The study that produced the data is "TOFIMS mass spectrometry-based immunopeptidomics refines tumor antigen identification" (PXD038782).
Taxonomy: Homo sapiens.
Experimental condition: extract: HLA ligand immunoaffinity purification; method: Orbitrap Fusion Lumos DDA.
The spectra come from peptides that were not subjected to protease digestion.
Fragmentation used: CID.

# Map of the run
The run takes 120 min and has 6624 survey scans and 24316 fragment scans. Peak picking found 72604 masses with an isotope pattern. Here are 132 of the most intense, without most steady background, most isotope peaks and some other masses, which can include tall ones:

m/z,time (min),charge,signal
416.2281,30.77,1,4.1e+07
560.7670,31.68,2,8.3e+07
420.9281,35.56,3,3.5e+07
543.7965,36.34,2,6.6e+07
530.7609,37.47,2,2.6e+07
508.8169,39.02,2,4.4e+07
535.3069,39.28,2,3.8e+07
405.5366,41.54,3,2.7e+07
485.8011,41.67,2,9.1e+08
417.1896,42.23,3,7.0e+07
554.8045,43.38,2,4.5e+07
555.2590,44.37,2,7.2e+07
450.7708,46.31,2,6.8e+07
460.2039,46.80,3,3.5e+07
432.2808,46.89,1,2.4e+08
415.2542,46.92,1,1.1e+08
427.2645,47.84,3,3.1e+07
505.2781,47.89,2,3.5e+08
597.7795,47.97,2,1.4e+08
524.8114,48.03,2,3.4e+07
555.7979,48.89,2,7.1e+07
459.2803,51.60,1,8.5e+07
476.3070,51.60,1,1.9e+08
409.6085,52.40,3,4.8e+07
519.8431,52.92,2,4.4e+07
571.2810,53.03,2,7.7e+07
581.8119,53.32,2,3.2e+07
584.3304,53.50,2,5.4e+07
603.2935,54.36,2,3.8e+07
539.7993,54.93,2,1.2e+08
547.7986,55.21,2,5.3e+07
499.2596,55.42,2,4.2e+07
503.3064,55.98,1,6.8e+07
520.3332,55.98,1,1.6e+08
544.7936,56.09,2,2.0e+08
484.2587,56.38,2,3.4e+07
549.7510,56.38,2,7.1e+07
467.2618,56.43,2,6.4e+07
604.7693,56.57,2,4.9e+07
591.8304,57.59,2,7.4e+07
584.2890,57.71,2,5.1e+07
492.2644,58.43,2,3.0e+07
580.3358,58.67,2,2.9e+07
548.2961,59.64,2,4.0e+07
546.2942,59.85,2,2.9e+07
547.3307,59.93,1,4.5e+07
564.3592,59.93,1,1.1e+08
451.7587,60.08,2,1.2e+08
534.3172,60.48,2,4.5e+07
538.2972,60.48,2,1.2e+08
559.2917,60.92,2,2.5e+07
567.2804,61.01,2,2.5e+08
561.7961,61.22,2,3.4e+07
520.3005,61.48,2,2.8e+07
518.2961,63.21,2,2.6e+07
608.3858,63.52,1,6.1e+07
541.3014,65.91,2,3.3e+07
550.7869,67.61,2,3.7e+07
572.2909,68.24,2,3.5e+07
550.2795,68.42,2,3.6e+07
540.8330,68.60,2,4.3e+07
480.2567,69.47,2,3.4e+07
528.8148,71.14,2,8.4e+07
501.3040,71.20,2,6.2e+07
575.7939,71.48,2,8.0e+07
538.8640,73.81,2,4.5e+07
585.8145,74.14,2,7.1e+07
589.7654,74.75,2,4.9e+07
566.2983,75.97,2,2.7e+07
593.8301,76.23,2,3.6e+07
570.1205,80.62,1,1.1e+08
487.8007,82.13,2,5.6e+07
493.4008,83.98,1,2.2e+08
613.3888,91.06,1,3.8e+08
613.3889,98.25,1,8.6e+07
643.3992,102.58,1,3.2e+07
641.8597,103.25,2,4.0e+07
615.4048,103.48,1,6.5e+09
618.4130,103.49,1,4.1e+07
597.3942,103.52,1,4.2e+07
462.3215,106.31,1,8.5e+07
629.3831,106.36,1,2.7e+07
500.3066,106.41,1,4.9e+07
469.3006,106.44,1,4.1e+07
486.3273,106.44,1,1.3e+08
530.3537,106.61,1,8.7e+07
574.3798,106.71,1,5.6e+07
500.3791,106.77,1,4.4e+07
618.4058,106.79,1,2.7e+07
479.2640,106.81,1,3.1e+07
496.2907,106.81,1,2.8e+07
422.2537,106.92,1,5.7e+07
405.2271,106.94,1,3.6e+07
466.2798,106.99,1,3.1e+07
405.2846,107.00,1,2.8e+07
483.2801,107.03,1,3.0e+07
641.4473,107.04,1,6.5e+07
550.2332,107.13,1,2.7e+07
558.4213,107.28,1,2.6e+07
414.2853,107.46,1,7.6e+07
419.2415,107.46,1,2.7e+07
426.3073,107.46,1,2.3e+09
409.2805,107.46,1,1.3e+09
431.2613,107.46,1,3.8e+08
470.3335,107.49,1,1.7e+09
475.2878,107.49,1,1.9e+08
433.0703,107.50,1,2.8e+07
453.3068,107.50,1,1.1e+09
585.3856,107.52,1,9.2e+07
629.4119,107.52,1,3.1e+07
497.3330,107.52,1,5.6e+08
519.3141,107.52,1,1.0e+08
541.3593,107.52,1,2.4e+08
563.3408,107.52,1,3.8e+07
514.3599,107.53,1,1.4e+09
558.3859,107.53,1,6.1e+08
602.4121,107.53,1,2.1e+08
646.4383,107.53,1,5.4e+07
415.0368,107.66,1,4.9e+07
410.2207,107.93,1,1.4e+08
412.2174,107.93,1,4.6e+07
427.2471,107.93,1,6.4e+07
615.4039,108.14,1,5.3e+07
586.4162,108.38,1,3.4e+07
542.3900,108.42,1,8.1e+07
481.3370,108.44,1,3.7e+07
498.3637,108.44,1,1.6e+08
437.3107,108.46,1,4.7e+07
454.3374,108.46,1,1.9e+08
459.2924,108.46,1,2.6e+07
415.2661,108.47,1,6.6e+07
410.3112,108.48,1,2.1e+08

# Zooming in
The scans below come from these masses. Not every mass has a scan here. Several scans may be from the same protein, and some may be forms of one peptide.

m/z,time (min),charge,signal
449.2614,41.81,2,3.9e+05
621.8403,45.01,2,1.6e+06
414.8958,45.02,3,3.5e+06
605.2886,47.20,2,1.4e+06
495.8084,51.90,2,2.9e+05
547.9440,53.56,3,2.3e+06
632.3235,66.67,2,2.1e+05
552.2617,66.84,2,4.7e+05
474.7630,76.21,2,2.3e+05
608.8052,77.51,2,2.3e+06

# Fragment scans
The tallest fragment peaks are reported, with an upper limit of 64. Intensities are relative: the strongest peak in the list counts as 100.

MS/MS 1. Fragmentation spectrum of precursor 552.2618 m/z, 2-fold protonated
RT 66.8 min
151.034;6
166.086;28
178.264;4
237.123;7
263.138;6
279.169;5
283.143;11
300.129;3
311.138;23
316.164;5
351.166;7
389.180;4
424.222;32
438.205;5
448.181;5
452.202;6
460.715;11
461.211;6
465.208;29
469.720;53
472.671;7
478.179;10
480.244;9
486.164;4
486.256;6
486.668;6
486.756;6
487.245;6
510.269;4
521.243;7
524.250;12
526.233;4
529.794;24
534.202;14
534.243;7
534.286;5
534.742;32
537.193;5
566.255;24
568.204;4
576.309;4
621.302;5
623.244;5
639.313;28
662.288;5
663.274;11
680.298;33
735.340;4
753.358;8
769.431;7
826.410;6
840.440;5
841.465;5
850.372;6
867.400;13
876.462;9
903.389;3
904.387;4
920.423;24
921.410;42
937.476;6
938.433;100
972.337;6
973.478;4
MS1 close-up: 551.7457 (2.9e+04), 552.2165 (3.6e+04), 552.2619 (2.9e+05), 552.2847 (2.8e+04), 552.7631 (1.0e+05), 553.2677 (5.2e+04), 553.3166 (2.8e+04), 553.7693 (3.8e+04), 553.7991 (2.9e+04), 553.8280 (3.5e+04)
Call: YFLNTNNAF, 99%
Peaks accounted for: y_1 = 166.086, y_2 = 237.123, a_2 = 283.143, NNA internal = 300.129, b_2 = 311.138, y_3 = 351.166, b_3 = 424.222, y_4-NH3 = 448.181, y_4 = 465.208, b_4-NH3 = 521.243, y_5 = 566.255, b_5-H2O = 621.302, b_5 = 639.313, y_6-H2O = 662.288, y_6-NH3 = 663.274, y_6 = 680.298, b_6-H2O = 735.340, b_6 = 753.358, b_7-NH3 = 850.372, b_7 = 867.400, b_8-H2O = 920.423, b_8-NH3 = 921.410, b_8 = 938.433

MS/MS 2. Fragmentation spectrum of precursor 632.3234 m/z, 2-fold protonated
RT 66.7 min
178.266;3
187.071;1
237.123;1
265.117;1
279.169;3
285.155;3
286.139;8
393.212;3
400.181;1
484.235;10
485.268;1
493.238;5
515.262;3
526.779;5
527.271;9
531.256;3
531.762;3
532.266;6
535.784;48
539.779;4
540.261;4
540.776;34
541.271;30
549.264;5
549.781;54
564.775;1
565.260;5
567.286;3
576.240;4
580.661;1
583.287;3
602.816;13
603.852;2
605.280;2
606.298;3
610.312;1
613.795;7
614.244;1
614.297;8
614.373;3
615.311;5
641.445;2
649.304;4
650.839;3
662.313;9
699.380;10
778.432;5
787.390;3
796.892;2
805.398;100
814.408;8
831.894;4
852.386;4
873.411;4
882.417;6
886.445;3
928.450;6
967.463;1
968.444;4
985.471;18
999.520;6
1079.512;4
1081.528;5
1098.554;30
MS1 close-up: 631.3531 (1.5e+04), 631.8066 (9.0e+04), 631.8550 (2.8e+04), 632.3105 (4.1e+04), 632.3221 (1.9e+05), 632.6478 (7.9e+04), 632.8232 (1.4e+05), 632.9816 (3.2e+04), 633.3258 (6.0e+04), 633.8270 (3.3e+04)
Call: TYIHALDNGLF, 99%
Peaks accounted for: a_2 = 237.123, b_2 = 265.117, y_2 = 279.169, NGL internal = 285.155, LDNG internal = 400.181, b_9-H2O^2+ = 484.235, b_9^2+ = 493.238, b_4 = 515.262, b_10-H2O^2+ = 540.776, b_10-NH3^2+ = 541.271, b_10^2+ = 549.781, y_5 = 565.260, b_6 = 699.380, b_7 = 814.408, y_8 = 886.445, b_8 = 928.450, b_9-H2O = 967.463, b_9-NH3 = 968.444, b_9 = 985.471, y_9 = 999.520, b_10-NH3 = 1081.528, b_10 = 1098.554

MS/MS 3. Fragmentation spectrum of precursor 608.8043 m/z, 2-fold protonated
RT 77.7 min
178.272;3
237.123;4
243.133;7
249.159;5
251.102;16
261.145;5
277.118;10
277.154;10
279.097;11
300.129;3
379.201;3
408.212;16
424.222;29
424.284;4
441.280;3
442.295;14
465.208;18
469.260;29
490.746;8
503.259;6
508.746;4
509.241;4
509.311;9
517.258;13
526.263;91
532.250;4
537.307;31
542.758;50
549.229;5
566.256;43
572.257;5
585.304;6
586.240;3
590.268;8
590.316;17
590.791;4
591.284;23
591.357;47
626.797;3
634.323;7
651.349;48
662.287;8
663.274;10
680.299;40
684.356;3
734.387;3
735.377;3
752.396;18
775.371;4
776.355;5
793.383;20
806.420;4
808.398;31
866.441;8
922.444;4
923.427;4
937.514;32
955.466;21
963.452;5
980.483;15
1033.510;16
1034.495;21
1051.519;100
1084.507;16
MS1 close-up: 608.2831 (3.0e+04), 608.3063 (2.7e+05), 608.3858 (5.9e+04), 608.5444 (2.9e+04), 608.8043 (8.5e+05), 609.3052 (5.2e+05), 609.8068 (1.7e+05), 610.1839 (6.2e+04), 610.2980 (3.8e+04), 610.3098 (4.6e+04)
Against scan 1, this peptide measures about 113.09 Da heavier. Recurring here: scan 1's y_2, y_4, y_5 and y_6. Moved by the same mass: that scan's b_2 to 424.222 (b_3 here), b_3 to 537.307 (b_4 here), b_5 to 752.396 (b_6 here), b_6 to 866.441 (b_7 here), b_7 to 980.483 (b_8 here).
Call: IYFLNTNNAF, 99%
Peaks accounted for: y_2 = 237.123, a_2 = 249.159, b_2 = 277.154, NNA internal = 300.129, b_3 = 424.222, y_4 = 465.208, a_4 = 509.311, b_4 = 537.307, y_5-NH3 = 549.229, y_5 = 566.256, b_5-NH3 = 634.323, b_5 = 651.349, y_6-H2O = 662.287, y_6-NH3 = 663.274, y_6 = 680.299, b_6-H2O = 734.387, b_6-NH3 = 735.377, b_6 = 752.396, y_7-H2O = 775.371, y_7-NH3 = 776.355, y_7 = 793.383, b_7 = 866.441, y_8-H2O = 922.444, y_8-NH3 = 923.427, b_8-NH3 = 963.452, b_8 = 980.483, b_9-H2O = 1033.510, b_9-NH3 = 1034.495, b_9 = 1051.519
Another precursor seems to contribute: DYPRYLFEI/2 at m/z 608.31, with y_2 = 261.145, b_2 = 279.097, y_3 = 408.212, b_4 = 532.250, y_5 = 684.356, b_6 = 808.398, y_7 = 937.514, b_7 = 955.466, b_8 = 1084.507

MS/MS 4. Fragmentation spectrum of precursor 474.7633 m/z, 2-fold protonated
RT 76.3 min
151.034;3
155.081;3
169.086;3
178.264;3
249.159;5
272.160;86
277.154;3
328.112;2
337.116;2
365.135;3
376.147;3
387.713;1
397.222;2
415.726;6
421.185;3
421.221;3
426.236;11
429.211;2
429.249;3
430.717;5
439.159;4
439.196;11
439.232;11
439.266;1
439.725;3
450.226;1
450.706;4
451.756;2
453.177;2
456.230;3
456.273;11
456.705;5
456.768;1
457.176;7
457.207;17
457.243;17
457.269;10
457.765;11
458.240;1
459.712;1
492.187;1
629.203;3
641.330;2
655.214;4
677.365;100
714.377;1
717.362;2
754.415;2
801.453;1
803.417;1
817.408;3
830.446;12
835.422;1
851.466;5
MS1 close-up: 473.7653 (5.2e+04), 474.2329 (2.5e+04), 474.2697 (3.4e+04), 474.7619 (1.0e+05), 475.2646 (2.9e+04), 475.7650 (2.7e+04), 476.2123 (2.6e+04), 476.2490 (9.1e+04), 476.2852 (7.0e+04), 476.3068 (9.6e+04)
Call: LPFYGVPGV, 75%
Peaks accounted for: PG internal = 155.081, y_3 = 272.160, b_6 = 677.365, y_8 = 835.422

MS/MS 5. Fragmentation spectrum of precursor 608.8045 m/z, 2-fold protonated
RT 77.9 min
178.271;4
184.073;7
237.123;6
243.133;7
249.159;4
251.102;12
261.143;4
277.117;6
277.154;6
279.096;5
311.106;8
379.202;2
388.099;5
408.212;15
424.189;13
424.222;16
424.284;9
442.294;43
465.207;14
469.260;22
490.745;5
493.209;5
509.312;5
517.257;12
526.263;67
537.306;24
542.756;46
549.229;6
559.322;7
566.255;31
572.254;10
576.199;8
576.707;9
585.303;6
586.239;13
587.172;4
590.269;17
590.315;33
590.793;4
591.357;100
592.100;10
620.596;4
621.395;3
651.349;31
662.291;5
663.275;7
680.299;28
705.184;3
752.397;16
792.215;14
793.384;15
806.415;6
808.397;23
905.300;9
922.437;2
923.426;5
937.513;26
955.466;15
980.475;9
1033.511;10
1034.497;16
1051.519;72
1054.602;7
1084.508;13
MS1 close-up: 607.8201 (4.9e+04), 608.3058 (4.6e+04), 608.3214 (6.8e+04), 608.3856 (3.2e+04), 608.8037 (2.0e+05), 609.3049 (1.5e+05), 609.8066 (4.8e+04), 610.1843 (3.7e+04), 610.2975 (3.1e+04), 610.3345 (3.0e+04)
The same precursor as scan 3 and at about the same time. The peaks in common include that scan's b_6, b_8, b_9, y_2, y_4, y_5, y_6 and y_7.
Call: IYFLNTNNAF, 99%
Peaks accounted for: y_2 = 237.123, a_2 = 249.159, b_2 = 277.154, b_3 = 424.222, y_4 = 465.207, a_4 = 509.312, b_4 = 537.306, y_5-NH3 = 549.229, y_5 = 566.255, b_5 = 651.349, y_6-H2O = 662.291, y_6-NH3 = 663.275, y_6 = 680.299, b_6 = 752.397, y_7 = 793.384, y_8-H2O = 922.437, y_8-NH3 = 923.426, b_8 = 980.475, b_9-H2O = 1033.511, b_9-NH3 = 1034.497, b_9 = 1051.519
Another precursor seems to contribute: DYPRYLFEI/2 at m/z 608.31, with y_2 = 261.143, b_2 = 279.096, y_3 = 408.212, b_6 = 808.397, y_7 = 937.513, b_7 = 955.466, b_8 = 1084.508

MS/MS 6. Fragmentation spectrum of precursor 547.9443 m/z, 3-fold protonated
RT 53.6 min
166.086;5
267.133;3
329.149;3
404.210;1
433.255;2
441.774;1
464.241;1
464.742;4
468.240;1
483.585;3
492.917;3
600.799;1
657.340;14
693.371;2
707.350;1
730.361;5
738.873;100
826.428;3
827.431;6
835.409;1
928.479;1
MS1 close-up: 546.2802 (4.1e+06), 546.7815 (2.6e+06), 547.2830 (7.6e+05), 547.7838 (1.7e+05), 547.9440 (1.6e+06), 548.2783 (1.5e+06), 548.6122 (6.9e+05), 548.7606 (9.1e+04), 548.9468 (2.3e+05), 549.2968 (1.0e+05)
Call: RYLPYNQQHLYF, 99%
Peaks accounted for: y_1 = 166.086, y_2 = 329.149, b_6^2+ = 404.210, b_3 = 433.255, b_7^2+ = 468.240, b_9^2+ = 600.799, b_10^2+ = 657.340, b_5 = 693.371, y_5 = 707.350, b_11-NH3^2+ = 730.361, b_11^2+ = 738.873, y_6 = 835.409

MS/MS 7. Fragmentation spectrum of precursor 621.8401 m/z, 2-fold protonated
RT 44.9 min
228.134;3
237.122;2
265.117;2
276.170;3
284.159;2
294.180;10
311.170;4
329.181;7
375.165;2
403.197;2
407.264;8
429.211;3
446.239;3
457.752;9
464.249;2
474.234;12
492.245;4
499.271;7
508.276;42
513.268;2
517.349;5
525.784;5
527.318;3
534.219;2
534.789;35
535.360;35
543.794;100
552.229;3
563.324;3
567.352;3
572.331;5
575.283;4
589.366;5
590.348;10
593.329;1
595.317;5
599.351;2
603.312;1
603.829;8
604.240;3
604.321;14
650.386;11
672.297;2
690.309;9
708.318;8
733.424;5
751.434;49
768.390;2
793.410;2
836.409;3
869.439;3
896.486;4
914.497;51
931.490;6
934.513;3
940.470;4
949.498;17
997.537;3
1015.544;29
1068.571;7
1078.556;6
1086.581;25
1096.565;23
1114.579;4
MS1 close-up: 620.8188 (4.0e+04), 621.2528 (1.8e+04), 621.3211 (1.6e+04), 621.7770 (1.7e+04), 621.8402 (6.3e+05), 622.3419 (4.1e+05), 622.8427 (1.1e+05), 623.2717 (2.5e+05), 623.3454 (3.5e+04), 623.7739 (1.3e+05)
Call: GVATYTDKLFK, 99%
Peaks accounted for: b_3 = 228.134, TY-CO internal = 237.122, TY internal = 265.117, y_2-H2O = 276.170, y_2 = 294.180, b_4-H2O = 311.170, b_4 = 329.181, y_3 = 407.264, y_7^2+ = 457.752, a_5 = 464.249, b_5-H2O = 474.234, b_5 = 492.245, y_8-H2O^2+ = 499.271, y_8^2+ = 508.276, y_4-H2O = 517.349, y_9-H2O^2+ = 534.789, y_4 = 535.360, y_9^2+ = 543.794, b_6-H2O = 575.283, y_10^2+ = 593.329, y_5 = 650.386, b_7-H2O = 690.309, b_7 = 708.318, y_6-H2O = 733.424, y_6 = 751.434, b_8 = 836.409, y_7-H2O = 896.486, y_7 = 914.497, b_9-H2O = 931.490, b_9 = 949.498, y_8-H2O = 997.537, y_8 = 1015.544, y_9-H2O = 1068.571, b_10-H2O = 1078.556, y_9 = 1086.581, b_10 = 1096.565

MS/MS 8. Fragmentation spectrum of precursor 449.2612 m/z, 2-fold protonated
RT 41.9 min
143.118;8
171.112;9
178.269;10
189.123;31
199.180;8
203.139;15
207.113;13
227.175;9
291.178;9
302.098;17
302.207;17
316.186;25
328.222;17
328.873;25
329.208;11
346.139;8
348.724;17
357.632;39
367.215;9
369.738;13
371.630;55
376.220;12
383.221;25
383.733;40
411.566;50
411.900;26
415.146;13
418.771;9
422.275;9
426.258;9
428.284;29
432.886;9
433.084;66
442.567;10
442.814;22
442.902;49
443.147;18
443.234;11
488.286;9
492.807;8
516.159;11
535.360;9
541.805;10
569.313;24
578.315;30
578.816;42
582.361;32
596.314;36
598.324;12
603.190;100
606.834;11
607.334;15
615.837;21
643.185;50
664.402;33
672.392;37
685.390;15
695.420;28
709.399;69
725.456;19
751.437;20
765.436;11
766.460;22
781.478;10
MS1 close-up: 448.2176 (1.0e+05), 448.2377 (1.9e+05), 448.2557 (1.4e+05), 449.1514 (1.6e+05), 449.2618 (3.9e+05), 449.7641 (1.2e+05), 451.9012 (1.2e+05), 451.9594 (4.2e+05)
Call: no confident match

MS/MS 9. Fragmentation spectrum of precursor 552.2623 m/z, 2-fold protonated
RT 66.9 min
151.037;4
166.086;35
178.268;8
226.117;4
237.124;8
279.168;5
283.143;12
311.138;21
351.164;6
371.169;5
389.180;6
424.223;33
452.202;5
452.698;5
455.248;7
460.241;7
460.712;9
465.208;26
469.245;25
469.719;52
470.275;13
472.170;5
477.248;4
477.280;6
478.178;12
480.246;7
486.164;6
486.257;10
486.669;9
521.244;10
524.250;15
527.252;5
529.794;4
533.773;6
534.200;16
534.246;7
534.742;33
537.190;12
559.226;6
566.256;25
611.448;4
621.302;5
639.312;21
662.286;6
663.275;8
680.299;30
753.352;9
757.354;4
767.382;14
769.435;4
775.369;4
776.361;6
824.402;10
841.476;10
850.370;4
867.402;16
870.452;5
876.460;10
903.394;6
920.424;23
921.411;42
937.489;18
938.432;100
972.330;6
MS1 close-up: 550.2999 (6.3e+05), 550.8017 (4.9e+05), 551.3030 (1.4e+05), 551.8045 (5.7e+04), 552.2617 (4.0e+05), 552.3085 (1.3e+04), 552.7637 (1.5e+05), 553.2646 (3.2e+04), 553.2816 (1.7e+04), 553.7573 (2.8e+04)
The same precursor as scan 1 and at about the same time. Shared peaks include scan 1's b_7, b_8, y_1, y_2, y_3, y_4, y_5 and y_6.
Call: YFLNTNNAF, 99%
Peaks accounted for: y_1 = 166.086, y_2 = 237.124, a_2 = 283.143, b_2 = 311.138, y_3 = 351.164, b_3 = 424.223, y_4 = 465.208, b_4-NH3 = 521.244, y_5 = 566.256, b_5-H2O = 621.302, b_5 = 639.312, y_6-H2O = 662.286, y_6-NH3 = 663.275, y_6 = 680.299, b_6 = 753.352, y_7-H2O = 775.369, y_7-NH3 = 776.361, b_7-NH3 = 850.370, b_7 = 867.402, b_8-H2O = 920.424, b_8-NH3 = 921.411, b_8 = 938.432

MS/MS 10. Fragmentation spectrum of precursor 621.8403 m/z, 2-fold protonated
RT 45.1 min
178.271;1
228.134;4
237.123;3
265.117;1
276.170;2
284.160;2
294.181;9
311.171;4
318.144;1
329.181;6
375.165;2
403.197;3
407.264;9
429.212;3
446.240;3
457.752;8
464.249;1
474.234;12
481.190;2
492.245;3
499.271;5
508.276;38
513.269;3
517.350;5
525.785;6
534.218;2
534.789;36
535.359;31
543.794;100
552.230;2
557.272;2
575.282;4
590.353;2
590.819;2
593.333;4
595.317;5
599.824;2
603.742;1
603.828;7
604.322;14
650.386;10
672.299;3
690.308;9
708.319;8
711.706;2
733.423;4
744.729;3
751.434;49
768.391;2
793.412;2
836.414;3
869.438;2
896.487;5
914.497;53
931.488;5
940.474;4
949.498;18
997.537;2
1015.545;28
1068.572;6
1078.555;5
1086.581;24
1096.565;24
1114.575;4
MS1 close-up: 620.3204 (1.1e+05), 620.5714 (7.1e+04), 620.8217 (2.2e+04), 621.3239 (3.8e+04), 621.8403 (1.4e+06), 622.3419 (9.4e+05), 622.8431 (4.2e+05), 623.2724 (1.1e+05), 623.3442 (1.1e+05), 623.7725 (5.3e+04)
The same precursor as scan 7 and at about the same time. The peaks in common include that scan's y_6, y_7, y_7^2+, y_8, y_8^2+, y_9, y_9^2+ and y_10^2+.
Call: GVATYTDKLFK, 99%
Peaks accounted for: b_3 = 228.134, TY-CO internal = 237.123, TY internal = 265.117, y_2-H2O = 276.170, y_2 = 294.181, b_4-H2O = 311.171, b_4 = 329.181, y_3 = 407.264, y_7^2+ = 457.752, a_5 = 464.249, b_5-H2O = 474.234, TYTD internal = 481.190, b_5 = 492.245, y_8-H2O^2+ = 499.271, y_8^2+ = 508.276, y_4-H2O = 517.350, y_9-H2O^2+ = 534.789, y_4 = 535.359, y_9^2+ = 543.794, b_6-H2O = 575.282, y_10^2+ = 593.333, y_5 = 650.386, b_7-H2O = 690.308, b_7 = 708.319, y_6-H2O = 733.423, y_6 = 751.434, b_8 = 836.414, y_7-H2O = 896.487, y_7 = 914.497, b_9-H2O = 931.488, b_9 = 949.498, y_8-H2O = 997.537, y_8 = 1015.545, y_9-H2O = 1068.572, b_10-H2O = 1078.555, y_9 = 1086.581, b_10 = 1096.565

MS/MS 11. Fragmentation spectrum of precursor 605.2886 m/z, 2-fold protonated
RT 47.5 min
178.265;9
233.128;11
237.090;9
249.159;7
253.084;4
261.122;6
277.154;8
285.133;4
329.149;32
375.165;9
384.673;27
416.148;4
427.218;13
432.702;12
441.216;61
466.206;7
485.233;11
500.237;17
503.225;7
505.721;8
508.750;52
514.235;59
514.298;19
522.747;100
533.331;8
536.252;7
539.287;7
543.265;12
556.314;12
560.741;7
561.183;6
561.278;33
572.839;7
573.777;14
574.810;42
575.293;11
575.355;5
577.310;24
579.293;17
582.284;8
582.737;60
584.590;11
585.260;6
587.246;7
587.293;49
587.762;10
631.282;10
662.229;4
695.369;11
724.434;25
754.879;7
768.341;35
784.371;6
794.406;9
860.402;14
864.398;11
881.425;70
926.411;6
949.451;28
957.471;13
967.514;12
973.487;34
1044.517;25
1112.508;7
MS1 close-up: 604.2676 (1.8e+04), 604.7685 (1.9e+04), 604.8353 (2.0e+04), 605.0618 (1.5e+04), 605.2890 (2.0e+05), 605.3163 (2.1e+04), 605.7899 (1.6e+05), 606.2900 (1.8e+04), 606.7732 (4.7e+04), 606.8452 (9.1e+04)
Against scan 6, the neutral mass is about 432.25 Da lighter. Recurring here: that scan's y_2. Moved by the same mass, divided by the ion's charge: that scan's b_5 to 261.122 (b_2 here), b_9^2+ to 384.673 (b_6^2+ here), b_10^2+ to 441.216 (b_7^2+ here), b_11^2+ to 522.747 (b_8^2+ here).
Call: PYNQQHLYF, 99%
Peaks accounted for: a_2 = 233.128, LY-CO internal = 249.159, b_2 = 261.122, LY internal = 277.154, y_2 = 329.149, b_3 = 375.165, b_6^2+ = 384.673, b_7-NH3^2+ = 432.702, b_7^2+ = 441.216, b_4 = 503.225, b_8-NH3^2+ = 514.235, b_8^2+ = 522.747, y_4-H2O = 561.278, y_4 = 579.293, b_5 = 631.282, b_6 = 768.341, b_7-NH3 = 864.398, b_7 = 881.425, y_7 = 949.451, y_8 = 1112.508

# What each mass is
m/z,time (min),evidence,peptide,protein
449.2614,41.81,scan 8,unassigned,-
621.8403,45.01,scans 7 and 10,GVATYTDKLFK,CRTAC1
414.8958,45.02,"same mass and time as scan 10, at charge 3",GVATYTDKLFK,CRTAC1
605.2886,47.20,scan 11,PYNQQHLYF,FADS3
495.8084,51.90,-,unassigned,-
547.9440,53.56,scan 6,RYLPYNQQHLYF,FADS3
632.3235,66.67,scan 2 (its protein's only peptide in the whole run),TYIHALDNGLF,FRG1 (rests on one peptide)
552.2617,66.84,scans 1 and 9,YFLNTNNAF,CRTAC1
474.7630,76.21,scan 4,LPFYGVPGV (uncertain),"FADS3, if the peptide is right"
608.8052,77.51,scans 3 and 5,IYFLNTNNAF,CRTAC1

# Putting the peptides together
- Scans 1, 3, 5, 7, 9 and 10: 3 peptides of Cartilage acidic protein 1 (CRTAC1, Q9NQ79). These scans cover residues 130-139 and 141-151 of its 661 residues.
- Scans 6 and 11: 2 peptides of Fatty acid desaturase 3 (FADS3, Q9Y5Q0). These scans cover residues 256-267 of its 445 residues. Scan 4 may belong here too.